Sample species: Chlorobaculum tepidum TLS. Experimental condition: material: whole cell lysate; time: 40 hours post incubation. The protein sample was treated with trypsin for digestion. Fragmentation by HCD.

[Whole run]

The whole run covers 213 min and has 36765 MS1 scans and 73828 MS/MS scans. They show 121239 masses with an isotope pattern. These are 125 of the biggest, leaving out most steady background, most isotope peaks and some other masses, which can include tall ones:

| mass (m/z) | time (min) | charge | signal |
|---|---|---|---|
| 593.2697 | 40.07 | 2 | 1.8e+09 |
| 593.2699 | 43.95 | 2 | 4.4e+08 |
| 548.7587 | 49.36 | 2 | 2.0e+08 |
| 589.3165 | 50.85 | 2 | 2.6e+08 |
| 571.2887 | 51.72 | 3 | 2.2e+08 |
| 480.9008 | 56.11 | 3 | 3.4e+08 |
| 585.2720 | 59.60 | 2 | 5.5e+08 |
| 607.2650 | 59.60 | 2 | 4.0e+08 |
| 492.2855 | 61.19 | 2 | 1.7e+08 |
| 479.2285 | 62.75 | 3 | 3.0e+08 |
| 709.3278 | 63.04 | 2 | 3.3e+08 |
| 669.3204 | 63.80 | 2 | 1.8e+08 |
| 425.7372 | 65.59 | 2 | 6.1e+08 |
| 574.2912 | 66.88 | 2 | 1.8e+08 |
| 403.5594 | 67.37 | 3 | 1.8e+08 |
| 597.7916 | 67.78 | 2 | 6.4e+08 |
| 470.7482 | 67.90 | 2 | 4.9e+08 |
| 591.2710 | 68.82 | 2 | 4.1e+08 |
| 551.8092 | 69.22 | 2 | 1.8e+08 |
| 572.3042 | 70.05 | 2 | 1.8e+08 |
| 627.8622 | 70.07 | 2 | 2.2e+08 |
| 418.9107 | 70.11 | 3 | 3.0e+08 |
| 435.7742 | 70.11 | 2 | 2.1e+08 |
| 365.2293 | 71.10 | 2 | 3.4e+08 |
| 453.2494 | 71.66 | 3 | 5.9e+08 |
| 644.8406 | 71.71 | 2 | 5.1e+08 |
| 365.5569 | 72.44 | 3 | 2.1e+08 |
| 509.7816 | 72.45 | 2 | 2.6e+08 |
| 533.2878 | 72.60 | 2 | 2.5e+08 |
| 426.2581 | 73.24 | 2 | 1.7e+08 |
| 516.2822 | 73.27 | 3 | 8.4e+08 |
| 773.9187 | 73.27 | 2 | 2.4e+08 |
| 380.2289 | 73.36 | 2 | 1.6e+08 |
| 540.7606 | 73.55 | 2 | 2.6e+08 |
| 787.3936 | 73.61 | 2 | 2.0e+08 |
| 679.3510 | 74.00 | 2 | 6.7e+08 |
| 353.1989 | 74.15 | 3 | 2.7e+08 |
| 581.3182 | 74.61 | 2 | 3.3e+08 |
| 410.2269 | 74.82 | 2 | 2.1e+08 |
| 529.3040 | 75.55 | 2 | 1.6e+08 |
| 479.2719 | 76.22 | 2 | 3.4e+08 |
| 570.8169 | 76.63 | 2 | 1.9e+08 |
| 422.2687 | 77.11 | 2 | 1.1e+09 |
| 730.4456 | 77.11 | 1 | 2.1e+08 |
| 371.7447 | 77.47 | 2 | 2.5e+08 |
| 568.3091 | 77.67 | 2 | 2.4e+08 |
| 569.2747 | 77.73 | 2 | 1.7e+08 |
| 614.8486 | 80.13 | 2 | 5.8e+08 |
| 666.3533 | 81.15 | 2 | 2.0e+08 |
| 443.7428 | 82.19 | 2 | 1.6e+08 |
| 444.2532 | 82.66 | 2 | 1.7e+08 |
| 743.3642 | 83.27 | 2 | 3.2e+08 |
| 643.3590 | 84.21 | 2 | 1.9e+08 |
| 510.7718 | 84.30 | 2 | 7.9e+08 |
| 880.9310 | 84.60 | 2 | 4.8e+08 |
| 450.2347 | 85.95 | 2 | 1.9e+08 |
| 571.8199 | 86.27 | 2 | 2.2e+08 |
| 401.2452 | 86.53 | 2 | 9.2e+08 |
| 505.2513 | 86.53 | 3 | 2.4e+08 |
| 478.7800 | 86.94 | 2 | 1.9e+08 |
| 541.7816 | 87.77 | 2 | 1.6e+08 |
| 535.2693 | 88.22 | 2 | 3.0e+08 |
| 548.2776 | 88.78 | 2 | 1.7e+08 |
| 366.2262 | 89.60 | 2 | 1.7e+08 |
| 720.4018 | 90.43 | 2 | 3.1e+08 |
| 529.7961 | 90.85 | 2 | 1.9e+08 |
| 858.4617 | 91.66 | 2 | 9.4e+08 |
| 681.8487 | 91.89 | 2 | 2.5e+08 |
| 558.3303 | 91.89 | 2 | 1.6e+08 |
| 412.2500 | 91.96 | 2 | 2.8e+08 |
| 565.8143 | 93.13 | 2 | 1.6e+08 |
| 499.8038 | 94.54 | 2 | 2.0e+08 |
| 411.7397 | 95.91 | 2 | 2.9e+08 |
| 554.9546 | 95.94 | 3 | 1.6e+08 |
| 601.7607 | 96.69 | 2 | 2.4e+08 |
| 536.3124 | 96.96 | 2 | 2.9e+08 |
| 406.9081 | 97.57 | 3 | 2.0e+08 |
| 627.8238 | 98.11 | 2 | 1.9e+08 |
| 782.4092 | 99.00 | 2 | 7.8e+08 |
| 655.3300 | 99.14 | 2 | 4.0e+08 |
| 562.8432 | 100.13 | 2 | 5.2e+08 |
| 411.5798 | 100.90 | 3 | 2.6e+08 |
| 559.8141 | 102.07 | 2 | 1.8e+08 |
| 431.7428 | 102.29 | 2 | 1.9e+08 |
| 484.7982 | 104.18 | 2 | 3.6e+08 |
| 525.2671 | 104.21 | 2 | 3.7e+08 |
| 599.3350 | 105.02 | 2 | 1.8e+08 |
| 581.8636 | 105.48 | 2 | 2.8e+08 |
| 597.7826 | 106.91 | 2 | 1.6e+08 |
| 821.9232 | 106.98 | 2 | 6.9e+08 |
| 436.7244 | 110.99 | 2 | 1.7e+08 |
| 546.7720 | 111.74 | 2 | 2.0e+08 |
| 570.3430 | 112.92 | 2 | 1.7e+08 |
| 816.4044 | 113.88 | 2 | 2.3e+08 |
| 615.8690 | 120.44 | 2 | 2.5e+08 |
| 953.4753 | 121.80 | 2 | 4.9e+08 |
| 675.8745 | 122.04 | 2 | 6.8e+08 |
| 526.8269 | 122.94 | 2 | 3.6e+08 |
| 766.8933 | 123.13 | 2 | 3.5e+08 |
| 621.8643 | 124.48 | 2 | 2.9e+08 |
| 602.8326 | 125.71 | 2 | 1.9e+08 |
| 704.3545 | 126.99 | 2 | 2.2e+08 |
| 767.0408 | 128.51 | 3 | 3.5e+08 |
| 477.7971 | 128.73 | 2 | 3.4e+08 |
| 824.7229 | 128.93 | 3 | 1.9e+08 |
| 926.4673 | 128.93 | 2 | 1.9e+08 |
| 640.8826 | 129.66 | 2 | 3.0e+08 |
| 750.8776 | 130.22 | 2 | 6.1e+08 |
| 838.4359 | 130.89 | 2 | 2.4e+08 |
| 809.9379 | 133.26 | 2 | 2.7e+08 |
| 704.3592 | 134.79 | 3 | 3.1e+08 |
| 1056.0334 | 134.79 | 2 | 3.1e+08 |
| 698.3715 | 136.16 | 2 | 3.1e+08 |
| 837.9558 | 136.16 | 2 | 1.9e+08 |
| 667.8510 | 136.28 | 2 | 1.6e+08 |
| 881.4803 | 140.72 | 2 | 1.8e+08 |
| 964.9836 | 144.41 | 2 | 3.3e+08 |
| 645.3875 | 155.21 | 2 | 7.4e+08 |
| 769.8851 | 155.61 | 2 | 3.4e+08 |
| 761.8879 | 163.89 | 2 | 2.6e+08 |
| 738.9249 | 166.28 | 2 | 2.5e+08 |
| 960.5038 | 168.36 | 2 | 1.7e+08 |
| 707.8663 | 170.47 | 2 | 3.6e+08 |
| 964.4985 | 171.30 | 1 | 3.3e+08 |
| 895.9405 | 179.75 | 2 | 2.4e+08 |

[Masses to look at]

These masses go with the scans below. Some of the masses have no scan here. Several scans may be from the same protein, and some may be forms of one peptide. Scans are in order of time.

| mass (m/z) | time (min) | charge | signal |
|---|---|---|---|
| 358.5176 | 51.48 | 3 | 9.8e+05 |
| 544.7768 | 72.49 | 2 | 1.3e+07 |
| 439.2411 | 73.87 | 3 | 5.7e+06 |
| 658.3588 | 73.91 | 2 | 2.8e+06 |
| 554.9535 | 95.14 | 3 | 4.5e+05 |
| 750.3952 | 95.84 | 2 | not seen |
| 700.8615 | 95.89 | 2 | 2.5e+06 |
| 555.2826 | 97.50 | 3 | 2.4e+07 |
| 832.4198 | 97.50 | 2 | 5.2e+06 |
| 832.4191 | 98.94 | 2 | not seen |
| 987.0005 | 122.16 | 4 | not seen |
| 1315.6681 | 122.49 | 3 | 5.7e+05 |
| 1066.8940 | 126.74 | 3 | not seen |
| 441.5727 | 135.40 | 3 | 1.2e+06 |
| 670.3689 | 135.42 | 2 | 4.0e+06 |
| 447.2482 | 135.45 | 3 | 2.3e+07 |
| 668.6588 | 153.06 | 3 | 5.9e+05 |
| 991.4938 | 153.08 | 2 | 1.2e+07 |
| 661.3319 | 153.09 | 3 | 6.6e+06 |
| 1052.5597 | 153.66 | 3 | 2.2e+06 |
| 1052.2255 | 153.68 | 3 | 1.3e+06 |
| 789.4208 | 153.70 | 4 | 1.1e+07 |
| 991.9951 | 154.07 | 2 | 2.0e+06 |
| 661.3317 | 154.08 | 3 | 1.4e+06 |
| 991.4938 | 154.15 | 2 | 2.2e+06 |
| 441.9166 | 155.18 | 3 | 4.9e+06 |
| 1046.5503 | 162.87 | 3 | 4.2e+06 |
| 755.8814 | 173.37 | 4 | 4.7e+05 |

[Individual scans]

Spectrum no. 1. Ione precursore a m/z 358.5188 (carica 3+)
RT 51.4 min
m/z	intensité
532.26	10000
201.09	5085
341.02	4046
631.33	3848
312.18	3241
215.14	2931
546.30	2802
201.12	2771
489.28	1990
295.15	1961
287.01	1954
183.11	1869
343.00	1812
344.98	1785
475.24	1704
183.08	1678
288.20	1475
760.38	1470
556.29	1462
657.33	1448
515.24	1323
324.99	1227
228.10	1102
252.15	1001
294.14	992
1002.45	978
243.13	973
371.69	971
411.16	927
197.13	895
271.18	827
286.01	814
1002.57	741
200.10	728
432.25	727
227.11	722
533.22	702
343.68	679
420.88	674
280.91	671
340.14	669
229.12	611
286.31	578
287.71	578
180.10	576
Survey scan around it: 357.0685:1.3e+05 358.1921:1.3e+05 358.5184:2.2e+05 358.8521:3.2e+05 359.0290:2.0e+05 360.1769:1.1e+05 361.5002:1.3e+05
Annotated peaks: 312.18 = y2 +HR, 475.24 = y3 +Y, 532.26 = y4 +G, 631.33 = y5 +V, 760.38 = y6 +E, 243.13 = b2 +LE, 295.15 = y2-17, 515.24 = y4-17, 371.69 = y6-18^2, 215.14 = a2
Proposed peptide: LEAEVGYHR
Conf.: confident

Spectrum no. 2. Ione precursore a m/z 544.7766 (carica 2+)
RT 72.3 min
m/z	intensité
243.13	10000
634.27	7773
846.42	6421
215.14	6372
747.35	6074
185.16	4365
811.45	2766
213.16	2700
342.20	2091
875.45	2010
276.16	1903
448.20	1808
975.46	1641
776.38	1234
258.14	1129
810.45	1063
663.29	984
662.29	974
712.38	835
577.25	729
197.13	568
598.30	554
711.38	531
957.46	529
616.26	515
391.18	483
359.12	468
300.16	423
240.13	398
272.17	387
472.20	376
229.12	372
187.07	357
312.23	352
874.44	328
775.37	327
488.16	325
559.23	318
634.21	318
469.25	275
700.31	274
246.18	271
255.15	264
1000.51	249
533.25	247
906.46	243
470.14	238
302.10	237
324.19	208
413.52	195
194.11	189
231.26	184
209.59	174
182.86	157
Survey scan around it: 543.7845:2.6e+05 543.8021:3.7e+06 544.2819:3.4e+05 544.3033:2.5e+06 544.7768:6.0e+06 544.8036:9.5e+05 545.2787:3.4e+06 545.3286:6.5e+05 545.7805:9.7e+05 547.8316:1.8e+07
Annotated peaks: 276.16 = y2 +EK, 391.18 = y3 +D, 448.20 = y4 +G, 577.25 = y5 +E, 634.27 = y6 +G, 747.35 = y7 +L, 846.42 = y8 +V, 975.46 = y9 +E, 243.13 = b2 +LE, 342.20 = b3 +V, 258.14 = y2-18, 559.23 = y5-18, 616.26 = y6-18, 957.46 = y9-18, 324.19 = b3-18, 215.14 = a2, 187.07 = int GE, 229.12 = int EV, 300.16 = int LGE, 302.10 = int EGD, 359.12 = int GEGD
Proposed peptide: LEVLGEGDEK
Conf.: confident
Looks chimeric with: IVVIEM[Oxidation]NPR/2 at m/z 543.80, with 213.16 = b2, 272.17 = y2, 312.23 = b3, 533.25 = y4, 662.29 = y5, 775.37 = y6, 874.44 = y7

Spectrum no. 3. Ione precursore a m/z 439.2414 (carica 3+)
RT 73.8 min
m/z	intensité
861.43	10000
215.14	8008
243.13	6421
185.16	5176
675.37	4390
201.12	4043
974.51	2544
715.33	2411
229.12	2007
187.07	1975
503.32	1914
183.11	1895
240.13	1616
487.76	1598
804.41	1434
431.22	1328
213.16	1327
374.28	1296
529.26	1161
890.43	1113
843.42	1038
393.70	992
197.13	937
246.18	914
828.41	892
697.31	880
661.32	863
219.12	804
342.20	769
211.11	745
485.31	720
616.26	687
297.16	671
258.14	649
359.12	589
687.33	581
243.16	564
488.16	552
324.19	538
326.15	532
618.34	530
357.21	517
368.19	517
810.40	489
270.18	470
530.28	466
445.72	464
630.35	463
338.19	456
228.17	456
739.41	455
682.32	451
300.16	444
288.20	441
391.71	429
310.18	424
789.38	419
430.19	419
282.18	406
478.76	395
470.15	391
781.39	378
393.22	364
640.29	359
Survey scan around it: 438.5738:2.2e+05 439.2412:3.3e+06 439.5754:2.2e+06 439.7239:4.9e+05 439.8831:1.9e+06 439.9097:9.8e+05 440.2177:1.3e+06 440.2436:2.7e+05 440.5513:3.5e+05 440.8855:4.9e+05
Relative to scan 2, this peptide measures about 227.16 Da heavier. Recurring here: scan 2's b2 and b3. Moved by the same mass: scan 2's y2 to 503.32 (y4 here), y3 to 618.34 (y5 here), y4 to 675.37 (y6 here), y5 to 804.41 (y7 here), y6 to 861.43 (y8 here).
Annotated peaks: 246.18 = y2 +VK, 374.28 = y3 +K, 503.32 = y4 +E, 618.34 = y5 +D, 675.37 = y6 +G, 338.19 = y6^2, 804.41 = y7 +E, 861.43 = y8 +G, 431.22 = y8^2, 974.51 = y9 +L, 487.76 = y9^2, 243.13 = b2 +LE, 342.20 = b3 +V, 228.17 = y2-18, 485.31 = y4-18, 243.16 = y4-18^2, 393.70 = y7-18^2, 843.42 = y8-18, 478.76 = y9-18^2, 324.19 = b3-18, 215.14 = a2, 185.16 = int VL-28, 187.07 = int GE, 201.12 = int EV-28, 211.11 = int EV-18, 213.16 = int VL, 229.12 = int EV, 240.13 = int EK-18, 258.14 = int EK, 270.18 = int VLG, 300.16 = int LGE, 357.21 = int EKV, 359.12 = int GEGD, 430.19 = int GDEK
Proposed peptide: LEVLGEGDEKVK
Conf.: confident
Looks chimeric with: AGEAVTQMHFAR/3 at m/z 439.88, with 393.22 = y3, 529.26 = b6, 530.28 = y4, 661.32 = y5, 789.38 = y6, 890.43 = y7

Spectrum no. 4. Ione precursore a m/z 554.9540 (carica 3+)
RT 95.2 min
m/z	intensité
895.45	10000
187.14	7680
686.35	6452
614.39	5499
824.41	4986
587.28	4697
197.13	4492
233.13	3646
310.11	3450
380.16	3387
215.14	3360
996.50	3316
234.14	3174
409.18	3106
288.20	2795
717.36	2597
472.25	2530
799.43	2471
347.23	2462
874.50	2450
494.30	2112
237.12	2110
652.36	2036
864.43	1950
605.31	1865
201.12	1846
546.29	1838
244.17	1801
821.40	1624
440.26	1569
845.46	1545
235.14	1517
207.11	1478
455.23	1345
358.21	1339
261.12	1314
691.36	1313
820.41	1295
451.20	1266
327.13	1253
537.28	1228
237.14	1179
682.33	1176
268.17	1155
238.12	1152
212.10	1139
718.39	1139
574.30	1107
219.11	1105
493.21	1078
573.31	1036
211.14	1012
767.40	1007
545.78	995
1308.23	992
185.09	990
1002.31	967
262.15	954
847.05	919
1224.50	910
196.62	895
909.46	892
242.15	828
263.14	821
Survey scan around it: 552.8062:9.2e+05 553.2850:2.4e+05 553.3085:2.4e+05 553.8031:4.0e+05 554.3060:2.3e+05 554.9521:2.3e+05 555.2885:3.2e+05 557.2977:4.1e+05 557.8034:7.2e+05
Annotated peaks: 244.17 = y2 +PK, 358.21 = y4 +GG, 472.25 = y5 +N, 587.28 = y6 +D, 686.35 = y7 +V, 799.43 = y8 +L, 263.14 = b2 +YV, 717.36 = b6, 864.43 = b7 +F, 455.23 = y5-17, 235.14 = a2
Proposed peptide: YVKPNDFLVDNGGPK
Conf.: confident

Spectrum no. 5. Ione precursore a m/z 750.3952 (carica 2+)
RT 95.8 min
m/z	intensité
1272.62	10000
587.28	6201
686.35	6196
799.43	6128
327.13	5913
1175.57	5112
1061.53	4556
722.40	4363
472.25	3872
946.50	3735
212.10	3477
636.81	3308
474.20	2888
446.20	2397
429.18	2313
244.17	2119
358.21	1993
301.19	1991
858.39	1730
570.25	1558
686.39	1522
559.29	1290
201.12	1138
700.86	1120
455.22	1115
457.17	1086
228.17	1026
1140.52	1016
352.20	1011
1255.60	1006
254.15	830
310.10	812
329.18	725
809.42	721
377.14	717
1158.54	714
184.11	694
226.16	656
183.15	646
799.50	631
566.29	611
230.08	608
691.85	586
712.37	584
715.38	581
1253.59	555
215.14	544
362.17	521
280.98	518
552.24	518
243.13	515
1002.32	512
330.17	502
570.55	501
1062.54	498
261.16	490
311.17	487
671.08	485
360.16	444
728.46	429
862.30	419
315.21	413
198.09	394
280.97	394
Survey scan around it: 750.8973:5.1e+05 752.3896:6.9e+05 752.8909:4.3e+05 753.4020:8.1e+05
Relative to scan 4, the neutral mass is about 163.06 Da lighter. The peaks in common include that scan's y2, y4, y5, y6, y7 and y8.
Annotated peaks: 244.17 = y2 +PK, 301.19 = y3 +G, 358.21 = y4 +G, 472.25 = y5 +N, 587.28 = y6 +D, 686.35 = y7 +V, 799.43 = y8 +L, 946.50 = y9 +F, 1061.53 = y10 +D, 1175.57 = y11 +N, 1272.62 = y12 +P, 636.81 = y12^2, 700.86 = y13^2 +K, 228.17 = b2 +VK, 226.16 = y2-18, 455.22 = y5-17, 570.25 = y6-17, 1158.54 = y11-17, 1255.60 = y12-17, 184.11 = int PN-28, 212.10 = int PN, 230.08 = int ND, 261.16 = int FL, 327.13 = int PND, 377.14 = int NDF, 474.20 = int PNDF
Proposed peptide: VKPNDFLVDNGGPK
Conf.: confident

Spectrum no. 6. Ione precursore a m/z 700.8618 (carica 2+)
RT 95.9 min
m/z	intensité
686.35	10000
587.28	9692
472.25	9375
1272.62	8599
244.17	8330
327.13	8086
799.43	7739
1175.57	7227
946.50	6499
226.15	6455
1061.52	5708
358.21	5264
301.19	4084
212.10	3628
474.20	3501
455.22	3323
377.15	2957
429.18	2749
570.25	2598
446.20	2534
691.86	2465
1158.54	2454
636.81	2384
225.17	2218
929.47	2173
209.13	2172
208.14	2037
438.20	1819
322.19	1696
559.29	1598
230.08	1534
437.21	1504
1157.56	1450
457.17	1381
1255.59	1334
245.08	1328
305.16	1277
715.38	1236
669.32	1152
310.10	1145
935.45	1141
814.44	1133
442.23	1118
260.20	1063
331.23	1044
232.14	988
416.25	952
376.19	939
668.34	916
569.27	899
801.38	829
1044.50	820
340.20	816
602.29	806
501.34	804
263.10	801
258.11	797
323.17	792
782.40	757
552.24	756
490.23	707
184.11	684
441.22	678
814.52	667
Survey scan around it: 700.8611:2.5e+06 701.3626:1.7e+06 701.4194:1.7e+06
Against scan 5, this peptide measures about 99.07 Da lighter. Shared peaks include scan 5's y6, y7, y8, y9, y10, y11, y12 and y12^2.
Annotated peaks: 244.17 = y2 +PK, 301.19 = y3 +G, 358.21 = y4 +G, 472.25 = y5 +N, 587.28 = y6 +D, 686.35 = y7 +V, 799.43 = y8 +L, 946.50 = y9 +F, 1061.52 = y10 +D, 1175.57 = y11 +N, 1272.62 = y12 +P, 636.81 = y12^2, 226.15 = b2 +KP, 340.20 = b3 +N, 455.22 = b4 +D, 602.29 = b5 +F, 715.38 = b6 +L, 814.44 = b7 +V, 929.47 = b8 +D, 1157.56 = b11 +NGG, 569.27 = y6-18, 570.25 = y6-17, 668.34 = y7-18, 669.32 = y7-17, 782.40 = y8-17, 1044.50 = y10-17, 1158.54 = y11-17, 1255.59 = y12-17, 208.14 = b2-18, 209.13 = b2-17, 322.19 = b3-18, 323.17 = b3-17, 437.21 = b4-18, 438.20 = b4-17, 691.86 = p-18^2, 184.11 = int PN-28, 212.10 = int PN, 230.08 = int ND, 263.10 = int DF, 327.13 = int PND, 376.19 = int DFL, 377.15 = int NDF, 442.23 = int LVDN, 474.20 = int PNDF, 490.23 = int NDFL
Proposed peptide: KPNDFLVDNGGPK
Conf.: confident

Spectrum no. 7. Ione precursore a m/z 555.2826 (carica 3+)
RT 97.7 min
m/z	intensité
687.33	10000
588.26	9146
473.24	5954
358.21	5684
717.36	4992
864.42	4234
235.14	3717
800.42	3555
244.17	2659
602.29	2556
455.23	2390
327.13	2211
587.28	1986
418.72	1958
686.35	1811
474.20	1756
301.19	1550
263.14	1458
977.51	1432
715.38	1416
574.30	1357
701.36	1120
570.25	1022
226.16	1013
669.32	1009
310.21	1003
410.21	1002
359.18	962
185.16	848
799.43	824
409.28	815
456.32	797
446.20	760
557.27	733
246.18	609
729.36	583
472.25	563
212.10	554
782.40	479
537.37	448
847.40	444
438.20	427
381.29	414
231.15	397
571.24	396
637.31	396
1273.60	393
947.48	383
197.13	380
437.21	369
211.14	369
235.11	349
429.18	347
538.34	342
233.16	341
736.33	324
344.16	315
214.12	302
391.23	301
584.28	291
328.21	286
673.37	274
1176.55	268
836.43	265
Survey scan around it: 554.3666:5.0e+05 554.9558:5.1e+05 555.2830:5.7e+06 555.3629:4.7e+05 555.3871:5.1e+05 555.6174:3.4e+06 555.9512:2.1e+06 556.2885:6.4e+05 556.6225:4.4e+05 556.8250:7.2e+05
Compared with scan 4, the neutral mass is about 0.99 Da heavier. Shared peaks include that scan's b2, b6, b7, y2 and y4. Shifted by that mass: that scan's y5 to 473.24, y6 to 588.26, y7 to 687.33, y8 to 800.42.
Annotated peaks: 244.17 = y2 +PK, 301.19 = y3 +G, 358.21 = y4 +G, 473.24 = y5 +N[Deamidated], 588.26 = y6 +D, 687.33 = y7 +V, 800.42 = y8 +L, 947.48 = y9 +F, 1176.55 = y11 +ND, 1273.60 = y12 +P, 637.31 = y12^2, 701.36 = y13^2 +K, 263.14 = b2 +YV, 391.23 = b3 +K, 717.36 = b6 +PND, 359.18 = b6^2, 864.42 = b7 +F, 977.51 = b8 +L, 226.16 = y2-18, 570.25 = y6-18, 571.24 = y6-17, 669.32 = y7-18, 782.40 = y8-18, 847.40 = b7-17, 235.14 = a2, 836.43 = a7, 212.10 = int PN, 327.13 = int PND, 455.23 = int KPND, 474.20 = int PNDF, 587.28 = int PNDFL, 686.35 = int PNDFLV
Proposed peptide: YVKPNDFLVDN[Deamidated]GGPK
Conf.: confident

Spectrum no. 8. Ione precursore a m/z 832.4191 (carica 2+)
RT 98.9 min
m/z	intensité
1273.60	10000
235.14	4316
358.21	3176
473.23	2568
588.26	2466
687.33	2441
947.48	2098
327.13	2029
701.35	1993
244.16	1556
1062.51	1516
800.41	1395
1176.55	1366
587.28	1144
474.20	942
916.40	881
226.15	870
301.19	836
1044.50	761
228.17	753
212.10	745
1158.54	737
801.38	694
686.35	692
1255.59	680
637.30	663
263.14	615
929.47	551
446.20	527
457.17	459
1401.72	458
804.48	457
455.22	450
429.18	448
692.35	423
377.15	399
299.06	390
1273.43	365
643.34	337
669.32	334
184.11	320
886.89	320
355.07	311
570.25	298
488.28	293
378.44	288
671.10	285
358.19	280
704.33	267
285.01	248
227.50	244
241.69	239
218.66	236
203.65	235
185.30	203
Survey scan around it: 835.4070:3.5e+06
The same neutral mass as scan 7, in a different charge state. The peaks in common include scan 7's y6, y7, y8, y9, y11, y12, y12^2 and y13^2.
Annotated peaks: 244.16 = y2 +PK, 301.19 = y3 +G, 358.21 = y4 +G, 473.23 = y5 +N[Deamidated], 588.26 = y6 +D, 687.33 = y7 +V, 800.41 = y8 +L, 947.48 = y9 +F, 1062.51 = y10 +D, 1176.55 = y11 +N, 1273.60 = y12 +P, 637.30 = y12^2, 701.35 = y13^2 +K, 263.14 = b2 +YV, 488.28 = b4 +KP, 226.15 = y2-18, 570.25 = y6-18, 669.32 = y7-18, 929.47 = y9-18, 1044.50 = y10-18, 1158.54 = y11-18, 1255.59 = y12-18, 692.35 = y13-18^2, 235.14 = a2, 184.11 = int PN-28, 212.10 = int PN, 228.17 = int VK, 327.13 = int PND, 377.15 = int NDF, 455.22 = int KPND, 474.20 = int PNDF, 587.28 = int PNDFL, 686.35 = int PNDFLV
Proposed peptide: YVKPNDFLVDN[Deamidated]GGPK
Conf.: confident

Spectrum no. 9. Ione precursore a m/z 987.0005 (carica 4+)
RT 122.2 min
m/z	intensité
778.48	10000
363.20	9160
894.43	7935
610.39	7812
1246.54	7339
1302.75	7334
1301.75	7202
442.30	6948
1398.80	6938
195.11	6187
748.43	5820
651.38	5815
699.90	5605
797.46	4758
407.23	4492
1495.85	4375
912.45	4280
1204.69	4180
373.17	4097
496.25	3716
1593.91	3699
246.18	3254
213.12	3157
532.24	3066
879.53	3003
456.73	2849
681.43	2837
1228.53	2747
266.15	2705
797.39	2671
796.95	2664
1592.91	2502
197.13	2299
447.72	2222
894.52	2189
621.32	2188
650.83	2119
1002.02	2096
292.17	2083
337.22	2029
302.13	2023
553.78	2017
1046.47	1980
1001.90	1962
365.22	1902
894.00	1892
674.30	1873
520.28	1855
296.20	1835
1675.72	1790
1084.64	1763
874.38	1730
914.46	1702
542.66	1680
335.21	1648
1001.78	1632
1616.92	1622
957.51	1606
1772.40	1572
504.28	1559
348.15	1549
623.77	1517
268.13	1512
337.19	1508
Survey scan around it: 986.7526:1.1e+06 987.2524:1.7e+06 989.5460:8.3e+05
Annotated peaks: 246.18 = y2 +VK, 442.30 = y4 +PV, 610.39 = y6 +PA, 681.43 = y7 +A, 778.48 = y8 +P, 879.53 = y9 +T, 1204.69 = y12 +PVE, 1301.75 = y13 +P, 651.38 = y13^2, 1398.80 = y14 +P, 699.90 = y14^2, 1495.85 = y15 +P, 748.43 = y15^2, 1592.91 = y16 +P, 796.95 = y16^2, 894.00 = y18^2 +PP, 266.15 = int PPA, 292.17 = int PPP, 296.20 = int PVV, 337.19 = int PAPA, 363.20 = int PPPA, 365.22 = int PAPV, 520.28 = int PPPVE, 621.32 = int PPPVET, 797.46 = y16^2 M+1, 1302.75 = y13 M+1, 1593.91 = y16 M+1
Proposed peptide: [Acetyl]-MSGTAWANGTEVPPPAPSTYTPPPPPPPVETPAPAPVVK
Conf.: fairly confident

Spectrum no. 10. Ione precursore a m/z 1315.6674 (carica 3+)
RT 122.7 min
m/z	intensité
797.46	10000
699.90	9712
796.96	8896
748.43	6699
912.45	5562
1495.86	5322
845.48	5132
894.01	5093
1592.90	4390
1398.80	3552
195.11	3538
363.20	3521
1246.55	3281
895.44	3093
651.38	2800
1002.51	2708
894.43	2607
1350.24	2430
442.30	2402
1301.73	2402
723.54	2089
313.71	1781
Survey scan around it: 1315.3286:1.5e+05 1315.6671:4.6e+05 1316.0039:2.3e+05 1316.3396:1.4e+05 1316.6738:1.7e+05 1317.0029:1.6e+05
Same neutral mass as scan 9, at another charge. The peaks in common include scan 9's y13^2, y14, y14^2, y15, y15^2, y16, y16^2 and y18^2.
Annotated peaks: 442.30 = y4, 651.38 = y13^2, 1398.80 = y14 +P, 699.90 = y14^2, 1495.86 = y15 +P, 748.43 = y15^2, 1592.90 = y16 +P, 796.96 = y16^2, 845.48 = y17^2 +P, 894.01 = y18^2 +P, 195.11 = int PP, 363.20 = int PPPA, 797.46 = y16^2 M+1
Proposed peptide: [Acetyl]-MSGTAWANGTEVPPPAPSTYTPPPPPPPVETPAPAPVVK
Conf.: tentative

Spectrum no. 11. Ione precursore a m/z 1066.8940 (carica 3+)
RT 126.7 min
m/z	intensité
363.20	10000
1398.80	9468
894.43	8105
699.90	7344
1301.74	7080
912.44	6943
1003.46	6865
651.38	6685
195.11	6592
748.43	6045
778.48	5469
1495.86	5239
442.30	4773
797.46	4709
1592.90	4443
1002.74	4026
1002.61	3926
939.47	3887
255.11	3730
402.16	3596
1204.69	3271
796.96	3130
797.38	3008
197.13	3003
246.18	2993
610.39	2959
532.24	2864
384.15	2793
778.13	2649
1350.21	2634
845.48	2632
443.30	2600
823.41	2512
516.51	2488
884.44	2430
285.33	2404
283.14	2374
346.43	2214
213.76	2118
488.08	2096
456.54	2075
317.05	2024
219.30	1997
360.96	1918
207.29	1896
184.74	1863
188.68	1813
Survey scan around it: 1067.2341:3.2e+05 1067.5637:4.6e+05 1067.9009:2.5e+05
Compared with scan 9, this peptide measures about 746.31 Da lighter. Recurring here: that scan's y13, y13^2, y14, y14^2, y15, y15^2, y16 and y16^2.
Annotated peaks: 246.18 = y2 +VK, 442.30 = y4 +PV, 610.39 = y6 +PA, 778.48 = y8 +PA, 1204.69 = y12, 1301.74 = y13 +P, 651.38 = y13^2, 1398.80 = y14 +P, 699.90 = y14^2, 1495.86 = y15 +P, 748.43 = y15^2, 1592.90 = y16 +P, 796.96 = y16^2, 845.48 = y17^2 +P, 402.16 = b4, 255.11 = b3-18, 384.15 = b4-18, 195.11 = int PP, 197.13 = int VP, 363.20 = int PPPA, 797.46 = y16^2 M+1
Proposed peptide: NGTEVPPPAPSTYTPPPPPPPVETPAPAPVVK
Conf.: fairly confident

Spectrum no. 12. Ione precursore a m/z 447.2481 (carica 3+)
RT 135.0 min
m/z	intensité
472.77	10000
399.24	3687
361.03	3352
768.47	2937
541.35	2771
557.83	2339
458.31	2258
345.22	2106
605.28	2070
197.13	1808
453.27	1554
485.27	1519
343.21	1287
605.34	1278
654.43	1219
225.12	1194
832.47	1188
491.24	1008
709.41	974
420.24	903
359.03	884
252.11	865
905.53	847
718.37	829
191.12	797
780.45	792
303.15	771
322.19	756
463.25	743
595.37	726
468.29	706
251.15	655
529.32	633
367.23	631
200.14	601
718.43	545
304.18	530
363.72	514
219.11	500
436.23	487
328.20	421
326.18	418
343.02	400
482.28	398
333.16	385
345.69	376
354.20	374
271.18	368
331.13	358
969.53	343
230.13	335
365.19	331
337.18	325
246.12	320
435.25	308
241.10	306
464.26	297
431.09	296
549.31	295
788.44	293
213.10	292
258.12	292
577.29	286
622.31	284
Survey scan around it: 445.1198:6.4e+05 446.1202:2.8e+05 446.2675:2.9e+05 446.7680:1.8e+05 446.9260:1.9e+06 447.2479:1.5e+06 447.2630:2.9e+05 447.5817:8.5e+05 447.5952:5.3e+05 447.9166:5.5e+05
Annotated peaks: 345.22 = y3 +GLR, 458.31 = y4 +L, 605.34 = y5 +M[Oxidation], 718.43 = y6 +I, 832.47 = y7 +N, 969.53 = y8 +H, 485.27 = y8^2, 258.12 = b2 +WA, 622.31 = b5 +IHN, 271.18 = y2-17, 328.20 = y3-17, 541.35 = y5-64, 654.43 = y6-64, 768.47 = y7-64, 905.53 = y8-64, 453.27 = y8-64^2, 605.28 = b5-17, 303.15 = b5-17^2, 718.37 = b6-17, 230.13 = a2, 322.19 = int AIH, 365.19 = int IHN, 436.23 = int AIHN
Proposed peptide: WAIHNIM[Oxidation]LGLR
Conf.: confident

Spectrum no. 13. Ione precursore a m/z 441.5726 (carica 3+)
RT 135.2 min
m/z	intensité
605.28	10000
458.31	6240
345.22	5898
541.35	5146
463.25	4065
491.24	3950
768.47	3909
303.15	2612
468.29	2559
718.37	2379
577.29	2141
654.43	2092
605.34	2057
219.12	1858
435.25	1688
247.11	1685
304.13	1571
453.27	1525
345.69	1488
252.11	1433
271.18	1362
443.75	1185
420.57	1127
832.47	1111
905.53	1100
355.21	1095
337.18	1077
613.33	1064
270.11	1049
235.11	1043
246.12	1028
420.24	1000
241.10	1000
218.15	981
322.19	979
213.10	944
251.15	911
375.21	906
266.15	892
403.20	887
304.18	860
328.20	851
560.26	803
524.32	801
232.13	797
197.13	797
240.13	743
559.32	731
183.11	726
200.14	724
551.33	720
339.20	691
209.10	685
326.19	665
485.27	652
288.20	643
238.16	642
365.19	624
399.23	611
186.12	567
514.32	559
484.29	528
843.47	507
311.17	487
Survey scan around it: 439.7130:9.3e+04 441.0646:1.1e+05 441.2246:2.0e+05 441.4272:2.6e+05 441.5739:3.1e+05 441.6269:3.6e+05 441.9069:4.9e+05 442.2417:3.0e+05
Annotated peaks: none
Proposed peptide: unknown

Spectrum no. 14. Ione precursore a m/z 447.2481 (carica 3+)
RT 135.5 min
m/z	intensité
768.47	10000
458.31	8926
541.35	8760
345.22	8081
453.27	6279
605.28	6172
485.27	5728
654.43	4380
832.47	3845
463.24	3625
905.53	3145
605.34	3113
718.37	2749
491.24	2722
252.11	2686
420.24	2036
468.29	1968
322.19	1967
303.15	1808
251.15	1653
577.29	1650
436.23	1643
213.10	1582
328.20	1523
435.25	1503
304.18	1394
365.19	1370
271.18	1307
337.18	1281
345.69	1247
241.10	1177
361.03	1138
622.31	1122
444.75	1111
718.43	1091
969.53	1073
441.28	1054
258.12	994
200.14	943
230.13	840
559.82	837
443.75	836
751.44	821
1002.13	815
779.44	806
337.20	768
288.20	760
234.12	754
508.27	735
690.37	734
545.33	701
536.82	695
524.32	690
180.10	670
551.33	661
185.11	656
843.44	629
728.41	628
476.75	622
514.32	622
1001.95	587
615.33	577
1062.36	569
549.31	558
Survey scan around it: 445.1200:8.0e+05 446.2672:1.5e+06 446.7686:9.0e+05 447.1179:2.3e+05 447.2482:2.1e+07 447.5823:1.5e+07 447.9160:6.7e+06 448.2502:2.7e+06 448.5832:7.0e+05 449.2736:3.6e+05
The same precursor as scan 12. The peaks in common include that scan's b5, y3, y4, y5, y6, y7, y8 and y8^2.
Annotated peaks: 288.20 = y2 +LR, 345.22 = y3 +G, 458.31 = y4 +L, 605.34 = y5 +M[Oxidation], 718.43 = y6 +I, 832.47 = y7 +N, 969.53 = y8 +H, 485.27 = y8^2, 258.12 = b2 +WA, 508.27 = b4 +IH, 622.31 = b5 +N, 271.18 = y2-17, 328.20 = y3-17, 441.28 = y4-17, 541.35 = y5-64, 654.43 = y6-64, 768.47 = y7-64, 905.53 = y8-64, 453.27 = y8-64^2, 476.75 = y8-17^2, 605.28 = b5-17, 303.15 = b5-17^2, 718.37 = b6-17, 230.13 = a2, 322.19 = int AIH, 365.19 = int IHN, 436.23 = int AIHN
Proposed peptide: WAIHNIM[Oxidation]LGLR
Conf.: confident

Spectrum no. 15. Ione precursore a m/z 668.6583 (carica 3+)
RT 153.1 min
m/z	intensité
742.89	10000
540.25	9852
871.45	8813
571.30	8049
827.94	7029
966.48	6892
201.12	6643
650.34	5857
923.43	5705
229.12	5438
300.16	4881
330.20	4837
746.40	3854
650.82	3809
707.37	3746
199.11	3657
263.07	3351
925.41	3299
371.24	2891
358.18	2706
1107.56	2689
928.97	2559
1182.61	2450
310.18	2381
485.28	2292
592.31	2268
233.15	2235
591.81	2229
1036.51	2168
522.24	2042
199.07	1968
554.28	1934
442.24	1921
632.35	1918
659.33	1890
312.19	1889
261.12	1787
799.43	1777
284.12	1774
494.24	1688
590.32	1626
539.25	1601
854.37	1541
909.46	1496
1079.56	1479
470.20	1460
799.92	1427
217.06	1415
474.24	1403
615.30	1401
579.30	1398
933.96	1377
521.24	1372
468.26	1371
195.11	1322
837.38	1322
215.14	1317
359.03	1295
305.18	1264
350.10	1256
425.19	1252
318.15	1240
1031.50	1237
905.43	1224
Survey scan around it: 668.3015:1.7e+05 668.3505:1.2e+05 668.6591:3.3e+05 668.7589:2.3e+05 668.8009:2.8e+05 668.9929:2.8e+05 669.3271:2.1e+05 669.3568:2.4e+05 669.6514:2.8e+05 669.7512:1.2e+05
Annotated peaks: none
Proposed peptide: unassigned

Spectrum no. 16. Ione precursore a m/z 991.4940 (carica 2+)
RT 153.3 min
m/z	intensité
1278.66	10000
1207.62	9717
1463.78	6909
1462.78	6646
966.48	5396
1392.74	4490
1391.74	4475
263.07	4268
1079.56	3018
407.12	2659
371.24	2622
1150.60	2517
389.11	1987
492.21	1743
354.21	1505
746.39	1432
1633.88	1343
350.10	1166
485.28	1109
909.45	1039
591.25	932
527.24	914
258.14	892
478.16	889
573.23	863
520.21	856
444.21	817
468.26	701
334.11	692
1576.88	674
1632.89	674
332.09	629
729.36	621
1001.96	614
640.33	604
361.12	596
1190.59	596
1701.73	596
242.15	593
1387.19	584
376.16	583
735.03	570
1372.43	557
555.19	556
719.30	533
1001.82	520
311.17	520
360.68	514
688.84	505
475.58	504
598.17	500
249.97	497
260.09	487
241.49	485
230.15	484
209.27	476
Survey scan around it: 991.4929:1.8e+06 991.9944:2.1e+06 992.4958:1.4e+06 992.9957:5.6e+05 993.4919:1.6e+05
Annotated peaks: 371.24 = y3 +PVR, 485.28 = y4 +N, 746.39 = y6 +NF, 909.45 = y7 +Y, 966.48 = y8 +G, 1079.56 = y9 +L, 1150.60 = y10 +A, 1207.62 = y11 +G, 1278.66 = y12 +A, 1391.74 = y13 +L, 1462.78 = y14 +A, 1632.89 = y16 +GI, 263.07 = b2 +M[Oxidation]D, 350.10 = b3 +S, 407.12 = b4 +G, 520.21 = b5 +I, 591.25 = b6 +A, 354.21 = y3-17, 468.26 = y4-17, 729.36 = y6-17, 1190.59 = y11-17, 332.09 = b3-18, 389.11 = b4-18, 527.24 = b6-64, 573.23 = b6-18, 640.33 = b7-64, 492.21 = a5, 242.15 = int GIA, 258.14 = int SGI, 260.09 = int DSG, 311.17 = int NPV, 1392.74 = y13 M+1, 1463.78 = y14 M+1
Proposed peptide: M[Oxidation]DSGIALAGALGYNFNPVR
Conf.: confident

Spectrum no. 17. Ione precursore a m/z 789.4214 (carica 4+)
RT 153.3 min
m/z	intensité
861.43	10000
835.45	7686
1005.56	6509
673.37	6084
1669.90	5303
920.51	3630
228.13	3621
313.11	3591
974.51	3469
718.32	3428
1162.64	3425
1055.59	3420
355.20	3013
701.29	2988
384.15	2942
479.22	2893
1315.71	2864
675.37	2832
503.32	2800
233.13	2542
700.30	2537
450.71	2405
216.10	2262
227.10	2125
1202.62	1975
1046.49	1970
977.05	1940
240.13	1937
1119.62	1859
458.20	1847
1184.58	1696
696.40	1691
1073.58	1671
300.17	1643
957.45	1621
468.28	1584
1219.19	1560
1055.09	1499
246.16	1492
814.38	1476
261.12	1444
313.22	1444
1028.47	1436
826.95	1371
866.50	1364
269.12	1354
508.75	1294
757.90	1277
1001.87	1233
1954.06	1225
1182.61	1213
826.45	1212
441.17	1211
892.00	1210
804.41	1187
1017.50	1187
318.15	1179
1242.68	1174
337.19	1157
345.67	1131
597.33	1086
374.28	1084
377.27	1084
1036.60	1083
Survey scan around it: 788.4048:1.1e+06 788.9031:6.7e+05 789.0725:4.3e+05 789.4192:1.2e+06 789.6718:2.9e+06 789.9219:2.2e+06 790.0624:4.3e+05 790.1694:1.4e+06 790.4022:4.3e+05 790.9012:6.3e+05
Compared with scan 3, this peptide measures about 1838.95 Da heavier. The peaks in common include scan 3's y3, y4, y6, y7, y8 and y9.
Annotated peaks: 374.28 = y3 +KVK, 503.32 = y4 +E, 675.37 = y6 +GD, 804.41 = y7 +E, 861.43 = y8 +G, 974.51 = y9 +L, 1073.58 = y10 +V, 1202.62 = y11 +E, 1315.71 = y12 +L, 1669.90 = y15 +PEK, 835.45 = y15^2, 892.00 = y16^2 +L, 920.51 = y17^2 +G, 977.05 = y18^2 +L, 1005.56 = y19^2 +G, 1055.09 = y20^2 +V, 1162.64 = y23^2 +SGA, 1219.19 = y24^2 +I, 216.10 = b2 +QS, 458.20 = b5 +NAG, 718.32 = b7 +PY, 1046.49 = b11, 826.45 = y15-18^2, 313.11 = b3-17, 384.15 = b4-17, 441.17 = b5-17, 700.30 = b7-18, 701.29 = b7-17, 814.38 = b8-17, 957.45 = b10-18, 1028.47 = b11-18, 1184.58 = b13-18, 227.10 = int PE, 228.13 = int GAV, 233.13 = int PY-28, 261.12 = int PY, 318.15 = int GPY, 337.19 = int PEK-18, 355.20 = int PEK, 468.28 = int LPEK, 597.33 = int PEKLE, 696.40 = int PEKLEV, 826.95 = y15-18^2 M+1, 1055.59 = y20^2 M+1
Proposed peptide: QSNAGPYISGAVGLGLPEKLEVLGEGDEKVK
Conf.: confident

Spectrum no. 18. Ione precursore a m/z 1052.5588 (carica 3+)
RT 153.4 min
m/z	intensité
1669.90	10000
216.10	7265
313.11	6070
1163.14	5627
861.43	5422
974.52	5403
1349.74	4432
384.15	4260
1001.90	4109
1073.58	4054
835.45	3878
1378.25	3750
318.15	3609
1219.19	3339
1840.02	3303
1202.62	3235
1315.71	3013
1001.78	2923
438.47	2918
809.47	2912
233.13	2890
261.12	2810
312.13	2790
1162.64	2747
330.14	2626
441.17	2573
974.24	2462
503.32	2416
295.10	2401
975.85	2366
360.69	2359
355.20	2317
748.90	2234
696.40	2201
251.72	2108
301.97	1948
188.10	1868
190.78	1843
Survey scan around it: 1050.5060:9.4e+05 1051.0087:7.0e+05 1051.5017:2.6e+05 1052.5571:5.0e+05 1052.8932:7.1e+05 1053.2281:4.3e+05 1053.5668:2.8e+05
Annotated peaks: 503.32 = y4, 861.43 = y8, 974.52 = y9 +L, 1073.58 = y10 +V, 1202.62 = y11 +E, 1315.71 = y12 +L, 1669.90 = y15 +PEK, 835.45 = y15^2, 1840.02 = y17 +GL, 1162.64 = y23^2, 1219.19 = y24^2 +I, 216.10 = b2 +QS, 330.14 = b3 +N, 312.13 = b3-18, 313.11 = b3-17, 384.15 = b4-17, 441.17 = b5-17, 188.10 = a2, 233.13 = int PY-28, 261.12 = int PY, 318.15 = int GPY, 355.20 = int PEK, 696.40 = int PEKLEV, 1163.14 = y23^2 M+1
Proposed peptide: QSNAGPYISGAVGLGLPEKLEVLGEGDEKVK at M+1
Conf.: fairly confident

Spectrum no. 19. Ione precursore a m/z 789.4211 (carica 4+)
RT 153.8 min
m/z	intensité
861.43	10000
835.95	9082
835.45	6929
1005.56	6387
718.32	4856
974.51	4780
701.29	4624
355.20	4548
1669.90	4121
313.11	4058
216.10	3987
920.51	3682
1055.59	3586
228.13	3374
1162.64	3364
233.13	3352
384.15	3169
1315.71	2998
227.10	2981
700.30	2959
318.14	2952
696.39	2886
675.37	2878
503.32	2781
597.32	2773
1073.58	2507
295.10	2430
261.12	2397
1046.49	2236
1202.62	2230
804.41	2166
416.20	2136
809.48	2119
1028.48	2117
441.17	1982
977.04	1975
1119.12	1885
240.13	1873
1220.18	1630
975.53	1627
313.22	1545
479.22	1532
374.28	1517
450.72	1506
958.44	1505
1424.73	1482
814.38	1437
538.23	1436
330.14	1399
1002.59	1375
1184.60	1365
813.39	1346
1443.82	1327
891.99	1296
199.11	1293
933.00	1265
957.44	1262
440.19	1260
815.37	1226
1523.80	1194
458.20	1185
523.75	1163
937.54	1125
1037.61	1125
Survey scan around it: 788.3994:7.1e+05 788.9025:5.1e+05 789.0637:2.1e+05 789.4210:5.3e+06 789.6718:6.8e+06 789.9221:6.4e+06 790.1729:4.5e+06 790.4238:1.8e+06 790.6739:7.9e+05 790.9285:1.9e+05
The same precursor as scan 17. Shared peaks include scan 17's y11, y12, y15, y15^2, y16^2, y17^2, y19^2 and y23^2.
Annotated peaks: 374.28 = y3 +KVK, 503.32 = y4 +E, 675.37 = y6 +GD, 804.41 = y7 +E, 861.43 = y8 +G, 974.51 = y9 +L, 1073.58 = y10 +V, 1202.62 = y11 +E, 1315.71 = y12 +L, 1443.82 = y13 +K, 1669.90 = y15 +PE, 835.45 = y15^2, 891.99 = y16^2 +L, 920.51 = y17^2 +G, 1005.56 = y19^2 +GL, 1119.12 = y22^2 +GAV, 1162.64 = y23^2 +S, 216.10 = b2 +QS, 330.14 = b3 +N, 458.20 = b5 +AG, 718.32 = b7 +PY, 1046.49 = b11, 313.11 = b3-17, 384.15 = b4-17, 440.19 = b5-18, 441.17 = b5-17, 538.23 = b6-17, 700.30 = b7-18, 701.29 = b7-17, 813.39 = b8-18, 814.38 = b8-17, 957.44 = b10-18, 1028.48 = b11-18, 199.11 = int PE-28, 227.10 = int PE, 228.13 = int GAV, 233.13 = int PY-28, 261.12 = int PY, 318.14 = int GPY, 355.20 = int PEK, 597.32 = int PEKLE, 696.39 = int PEKLEV, 835.95 = y15^2 M+1, 958.44 = b10-18 M+1
Proposed peptide: QSNAGPYISGAVGLGLPEKLEVLGEGDEKVK
Conf.: confident

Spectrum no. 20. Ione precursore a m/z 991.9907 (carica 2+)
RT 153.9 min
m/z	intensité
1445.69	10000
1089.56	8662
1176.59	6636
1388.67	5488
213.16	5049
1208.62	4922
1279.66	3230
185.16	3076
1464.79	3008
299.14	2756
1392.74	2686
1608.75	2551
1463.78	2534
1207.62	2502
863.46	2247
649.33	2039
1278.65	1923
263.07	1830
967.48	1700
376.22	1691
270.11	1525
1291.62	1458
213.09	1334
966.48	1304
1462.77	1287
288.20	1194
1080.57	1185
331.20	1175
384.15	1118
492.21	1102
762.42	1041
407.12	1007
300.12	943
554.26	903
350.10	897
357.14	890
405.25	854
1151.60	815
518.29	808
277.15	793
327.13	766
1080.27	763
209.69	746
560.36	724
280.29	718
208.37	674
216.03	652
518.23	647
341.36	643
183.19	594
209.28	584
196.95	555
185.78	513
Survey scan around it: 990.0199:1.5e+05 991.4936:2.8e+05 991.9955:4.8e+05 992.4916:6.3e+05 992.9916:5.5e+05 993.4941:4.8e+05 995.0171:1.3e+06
Annotated peaks: 967.48 = y8, 1080.57 = y9 +L, 1151.60 = y10 +A, 1208.62 = y11 +G, 1279.66 = y12 +A, 1392.74 = y13 +L, 1463.78 = y14 +A, 263.07 = b2 +M[Oxidation]D, 350.10 = b3 +S, 407.12 = b4 +G, 1464.79 = y14 M+1
Proposed peptide: M[Oxidation]DSGIALAGALGYN[Deamidated]FNPVR
Conf.: tentative
Competing matches: M[Oxidation]DSGIALAGALGYNFN[Deamidated]PVR (doubtful)
Too few site-determining ions to place the modification firmly.

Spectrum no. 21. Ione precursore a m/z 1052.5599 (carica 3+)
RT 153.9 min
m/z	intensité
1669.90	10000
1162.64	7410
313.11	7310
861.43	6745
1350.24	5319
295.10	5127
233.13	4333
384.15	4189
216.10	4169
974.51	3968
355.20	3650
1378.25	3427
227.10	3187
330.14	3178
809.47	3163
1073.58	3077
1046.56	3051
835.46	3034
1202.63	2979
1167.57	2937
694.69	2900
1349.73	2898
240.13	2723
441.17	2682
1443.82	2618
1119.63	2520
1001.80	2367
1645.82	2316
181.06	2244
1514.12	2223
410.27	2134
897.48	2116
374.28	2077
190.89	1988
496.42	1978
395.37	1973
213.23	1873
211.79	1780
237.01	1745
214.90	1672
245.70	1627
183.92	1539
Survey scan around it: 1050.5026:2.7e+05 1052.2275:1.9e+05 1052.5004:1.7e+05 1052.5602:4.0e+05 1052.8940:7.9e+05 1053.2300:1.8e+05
Annotated peaks: 374.28 = y3 +KVK, 861.43 = y8, 974.51 = y9 +L, 1073.58 = y10 +V, 1202.63 = y11 +E, 1443.82 = y13 +KL, 1669.90 = y15 +PE, 835.46 = y15^2, 1162.64 = y23^2, 216.10 = b2 +QS, 330.14 = b3 +N, 313.11 = b3-17, 384.15 = b4-17, 441.17 = b5-17, 1046.56 = p-17^3, 227.10 = int PE, 355.20 = int PEK
Proposed peptide: QSNAGPYISGAVGLGLPEKLEVLGEGDEKVK at M+1
Conf.: fairly confident

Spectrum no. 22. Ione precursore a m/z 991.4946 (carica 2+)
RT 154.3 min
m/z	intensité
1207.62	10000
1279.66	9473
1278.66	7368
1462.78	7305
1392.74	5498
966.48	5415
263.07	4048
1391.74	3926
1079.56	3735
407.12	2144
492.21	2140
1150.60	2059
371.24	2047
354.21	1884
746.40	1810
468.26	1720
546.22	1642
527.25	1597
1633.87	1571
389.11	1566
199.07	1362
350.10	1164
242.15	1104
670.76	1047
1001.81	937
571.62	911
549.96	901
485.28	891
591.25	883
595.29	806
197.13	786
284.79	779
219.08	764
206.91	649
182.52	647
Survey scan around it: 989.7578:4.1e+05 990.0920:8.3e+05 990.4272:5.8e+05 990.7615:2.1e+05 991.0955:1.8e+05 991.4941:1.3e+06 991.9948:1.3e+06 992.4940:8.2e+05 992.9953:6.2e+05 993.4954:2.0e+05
The same precursor as scan 16. The peaks in common include that scan's y6, y8, y9, y10, y11, y12, y13 and y14.
Annotated peaks: 371.24 = y3 +PVR, 485.28 = y4 +N, 746.40 = y6 +NF, 966.48 = y8 +GY, 1079.56 = y9 +L, 1150.60 = y10 +A, 1207.62 = y11 +G, 1278.66 = y12 +A, 1391.74 = y13 +L, 1462.78 = y14 +A, 263.07 = b2 +M[Oxidation]D, 350.10 = b3 +S, 407.12 = b4 +G, 591.25 = b6 +IA, 354.21 = y3-17, 468.26 = y4-17, 199.07 = b2-64, 389.11 = b4-18, 527.25 = b6-64, 197.13 = int PV, 242.15 = int GIA, 1279.66 = y12 M+1, 1392.74 = y13 M+1
Proposed peptide: M[Oxidation]DSGIALAGALGYNFNPVR
Conf.: confident

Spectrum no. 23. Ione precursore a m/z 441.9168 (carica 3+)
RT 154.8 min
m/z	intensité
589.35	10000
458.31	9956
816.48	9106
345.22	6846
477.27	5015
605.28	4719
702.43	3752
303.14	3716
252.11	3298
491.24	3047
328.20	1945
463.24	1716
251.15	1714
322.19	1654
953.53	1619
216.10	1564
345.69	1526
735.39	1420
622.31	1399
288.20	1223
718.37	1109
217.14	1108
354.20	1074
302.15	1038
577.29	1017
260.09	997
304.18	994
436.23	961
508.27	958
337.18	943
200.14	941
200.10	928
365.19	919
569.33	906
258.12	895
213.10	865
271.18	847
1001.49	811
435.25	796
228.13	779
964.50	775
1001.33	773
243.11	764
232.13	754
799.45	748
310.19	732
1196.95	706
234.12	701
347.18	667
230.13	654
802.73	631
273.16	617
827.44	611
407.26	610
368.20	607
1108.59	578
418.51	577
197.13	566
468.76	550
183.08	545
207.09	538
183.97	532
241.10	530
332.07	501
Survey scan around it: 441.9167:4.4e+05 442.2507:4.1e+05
Relative to scan 12, this peptide measures about 15.99 Da lighter. Shared peaks include scan 12's b2, b5, y3 and y4. Shifted by that mass, divided by the ion's charge: that scan's y5 to 589.35, y6 to 702.43, y7 to 816.48, y8 to 953.53, y8^2 to 477.27.
Annotated peaks: 288.20 = y2 +LR, 345.22 = y3 +G, 458.31 = y4 +L, 589.35 = y5 +M, 702.43 = y6 +I, 816.48 = y7 +N, 953.53 = y8 +H, 477.27 = y8^2, 569.33 = y10^2 +AI, 258.12 = b2 +WA, 508.27 = b4 +IH, 622.31 = b5 +N, 735.39 = b6 +I, 368.20 = b6^2, 271.18 = y2-17, 328.20 = y3-17, 799.45 = y7-17, 468.76 = y8-17^2, 605.28 = b5-17, 303.14 = b5-17^2, 718.37 = b6-17, 230.13 = a2, 200.14 = int NI-28, 228.13 = int NI, 251.15 = int IH, 252.11 = int HN, 302.15 = int MLG, 322.19 = int AIH, 365.19 = int IHN, 436.23 = int AIHN
Proposed peptide: WAIHNIMLGLR
Conf.: confident

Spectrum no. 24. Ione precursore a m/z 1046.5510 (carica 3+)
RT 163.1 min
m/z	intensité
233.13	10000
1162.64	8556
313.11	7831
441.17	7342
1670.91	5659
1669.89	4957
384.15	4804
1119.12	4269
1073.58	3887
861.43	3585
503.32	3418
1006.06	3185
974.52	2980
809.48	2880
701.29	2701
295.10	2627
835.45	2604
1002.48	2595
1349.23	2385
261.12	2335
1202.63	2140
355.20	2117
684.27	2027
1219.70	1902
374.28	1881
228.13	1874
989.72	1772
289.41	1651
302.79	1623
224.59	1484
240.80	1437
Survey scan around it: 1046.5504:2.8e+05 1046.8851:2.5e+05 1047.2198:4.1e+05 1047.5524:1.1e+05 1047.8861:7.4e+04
Relative to scan 19, this peptide measures about 17.02 Da lighter. The peaks in common include that scan's y8, y9, y10, y11, y15, y15^2, y22^2 and y23^2. Shifted by that mass: that scan's b3 to 313.11, b5 to 441.17, b7 to 701.29.
Annotated peaks: 374.28 = y3 +KVK, 503.32 = y4 +E, 861.43 = y8, 974.52 = y9 +L, 1073.58 = y10 +V, 1202.63 = y11 +E, 1669.89 = y15, 835.45 = y15^2, 1119.12 = y22^2, 1162.64 = y23^2 +S, 1349.23 = y26^2 +PYI, 313.11 = b3 +[Gln->pyro-Glu]-QSN, 384.15 = b4 +A, 441.17 = b5 +G, 701.29 = b7 +PY, 295.10 = b3-18, 684.27 = b7-17, 228.13 = int GAV, 233.13 = int PY-28, 261.12 = int PY, 355.20 = int PEK
Proposed peptide: [Gln->pyro-Glu]-QSNAGPYISGAVGLGLPEKLEVLGEGDEKVK
Conf.: fairly confident

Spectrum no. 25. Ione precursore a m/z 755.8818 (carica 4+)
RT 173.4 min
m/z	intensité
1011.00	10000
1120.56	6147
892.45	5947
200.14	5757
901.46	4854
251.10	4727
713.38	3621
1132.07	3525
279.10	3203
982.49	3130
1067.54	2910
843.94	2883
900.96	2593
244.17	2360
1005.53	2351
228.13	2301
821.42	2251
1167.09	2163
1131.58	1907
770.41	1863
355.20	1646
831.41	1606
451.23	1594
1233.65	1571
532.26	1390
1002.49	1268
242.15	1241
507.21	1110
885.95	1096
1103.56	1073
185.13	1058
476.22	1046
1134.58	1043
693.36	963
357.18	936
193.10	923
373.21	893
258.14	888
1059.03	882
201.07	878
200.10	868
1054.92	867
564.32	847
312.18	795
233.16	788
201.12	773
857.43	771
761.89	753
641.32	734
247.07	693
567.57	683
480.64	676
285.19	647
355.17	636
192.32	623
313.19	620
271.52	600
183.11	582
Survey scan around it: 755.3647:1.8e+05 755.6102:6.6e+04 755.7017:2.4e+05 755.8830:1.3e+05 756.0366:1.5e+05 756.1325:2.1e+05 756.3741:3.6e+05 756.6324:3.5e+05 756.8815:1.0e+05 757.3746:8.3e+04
Annotated peaks: 312.18 = y2 +HR, 532.26 = y4 +GY, 831.41 = y7 +AEV, 713.38 = y12^2, 770.41 = y13^2 +N, 843.94 = y14^2 +F, 900.96 = y15^2 +N, 982.49 = y16^2 +Y, 1011.00 = y17^2 +G, 1067.54 = y18^2 +L, 1131.58 = y20^2 +GA, 1167.09 = y21^2 +A, 247.07 = b2 +MD, 761.89 = y13-17^2, 892.45 = y15-17^2, 1002.49 = y17-17^2, 1059.03 = y18-17^2, 185.13 = int IA, 200.10 = int AGA, 242.15 = int GIA, 258.14 = int SGI, 313.19 = int ALAG, 357.18 = int AEVG, 901.46 = y15^2 M+1, 1132.07 = y20^2 M+1
Proposed peptide: MDSGIALAGALGYNFNPVRLEAEVGYHR
Conf.: fairly confident
Looks chimeric with: DYLDLAQEIFER/2 at m/z 756.37, with 279.10 = b2, 451.23 = y3, 507.21 = b4, 564.32 = y4, 693.36 = y5, 821.42 = y6, 1005.53 = y8, 1120.56 = y9, 1233.65 = y10

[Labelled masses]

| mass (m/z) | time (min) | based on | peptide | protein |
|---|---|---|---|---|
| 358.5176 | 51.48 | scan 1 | LEAEVGYHR | Hemagglutinin-related protein (Q8KGA0) |
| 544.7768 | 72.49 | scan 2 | LEVLGEGDEK | Hemagglutinin-related protein (Q8KGA0) |
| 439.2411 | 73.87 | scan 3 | LEVLGEGDEKVK | Hemagglutinin-related protein (Q8KGA0) |
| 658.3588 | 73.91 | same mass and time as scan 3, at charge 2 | LEVLGEGDEKVK | Hemagglutinin-related protein (Q8KGA0) |
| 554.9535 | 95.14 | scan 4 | YVKPNDFLVDNGGPK | Hemagglutinin-related protein (Q8KGA0) |
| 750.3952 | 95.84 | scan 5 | VKPNDFLVDNGGPK | Hemagglutinin-related protein (Q8KGA0) |
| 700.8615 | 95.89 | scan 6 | KPNDFLVDNGGPK | Hemagglutinin-related protein (Q8KGA0) |
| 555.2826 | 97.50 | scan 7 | YVKPNDFLVDN[Deamidated]GGPK | Hemagglutinin-related protein (Q8KGA0) |
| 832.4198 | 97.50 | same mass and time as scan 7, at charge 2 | YVKPNDFLVDN[Deamidated]GGPK | Hemagglutinin-related protein (Q8KGA0) |
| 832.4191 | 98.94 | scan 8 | YVKPNDFLVDN[Deamidated]GGPK | Hemagglutinin-related protein (Q8KGA0) |
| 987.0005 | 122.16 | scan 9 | [Acetyl]-MSGTAWANGTEVPPPAPSTYTPPPPPPPVETPAPAPVVK | Hemagglutinin-related protein (Q8KGA0) |
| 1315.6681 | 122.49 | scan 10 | [Acetyl]-MSGTAWANGTEVPPPAPSTYTPPPPPPPVETPAPAPVVK (uncertain) | Hemagglutinin-related protein (Q8KGA0), if the peptide is right |
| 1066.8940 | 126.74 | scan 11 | NGTEVPPPAPSTYTPPPPPPPVETPAPAPVVK | Hemagglutinin-related protein (Q8KGA0) |
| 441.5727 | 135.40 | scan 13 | not assigned | - |
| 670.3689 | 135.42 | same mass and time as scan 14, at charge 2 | WAIHNIM[Oxidation]LGLR | Hemagglutinin-related protein (Q8KGA0) |
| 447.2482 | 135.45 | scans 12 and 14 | WAIHNIM[Oxidation]LGLR | Hemagglutinin-related protein (Q8KGA0) |
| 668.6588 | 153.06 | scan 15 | not assigned | - |
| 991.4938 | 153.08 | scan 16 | M[Oxidation]DSGIALAGALGYNFNPVR | Hemagglutinin-related protein (Q8KGA0) |
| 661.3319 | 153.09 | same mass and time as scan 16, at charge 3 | M[Oxidation]DSGIALAGALGYNFNPVR | Hemagglutinin-related protein (Q8KGA0) |
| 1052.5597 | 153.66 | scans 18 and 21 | QSNAGPYISGAVGLGLPEKLEVLGEGDEKVK at M+1 | Hemagglutinin-related protein (Q8KGA0) |
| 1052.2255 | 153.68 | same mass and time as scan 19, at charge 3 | QSNAGPYISGAVGLGLPEKLEVLGEGDEKVK | Hemagglutinin-related protein (Q8KGA0) |
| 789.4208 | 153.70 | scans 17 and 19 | QSNAGPYISGAVGLGLPEKLEVLGEGDEKVK | Hemagglutinin-related protein (Q8KGA0) |
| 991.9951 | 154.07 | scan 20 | M[Oxidation]DSGIALAGALGYN[Deamidated]FNPVR (only a guess) | Hemagglutinin-related protein (Q8KGA0), if the peptide is right |
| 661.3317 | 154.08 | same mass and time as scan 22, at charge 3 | M[Oxidation]DSGIALAGALGYNFNPVR | Hemagglutinin-related protein (Q8KGA0) |
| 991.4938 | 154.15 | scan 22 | M[Oxidation]DSGIALAGALGYNFNPVR | Hemagglutinin-related protein (Q8KGA0) |
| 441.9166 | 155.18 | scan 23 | WAIHNIMLGLR | Hemagglutinin-related protein (Q8KGA0) |
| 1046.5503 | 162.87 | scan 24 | [Gln->pyro-Glu]-QSNAGPYISGAVGLGLPEKLEVLGEGDEKVK | Hemagglutinin-related protein (Q8KGA0) |
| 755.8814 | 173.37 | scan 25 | MDSGIALAGALGYNFNPVRLEAEVGYHR | Hemagglutinin-related protein (Q8KGA0) |

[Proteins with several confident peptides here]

- Scans 1, 2, 3, 4, 5, 6, 7, 8, 9, 11, 12, 14, 16, 17, 18, 19, 21, 22, 23, 24 and 25: 12 peptides of Hemagglutinin-related protein (CT0068, Q8KGA0). These scans cover residues 1-98, 179-193 and 196-206 of its 209 residues. Scans 10 and 20 may belong here too.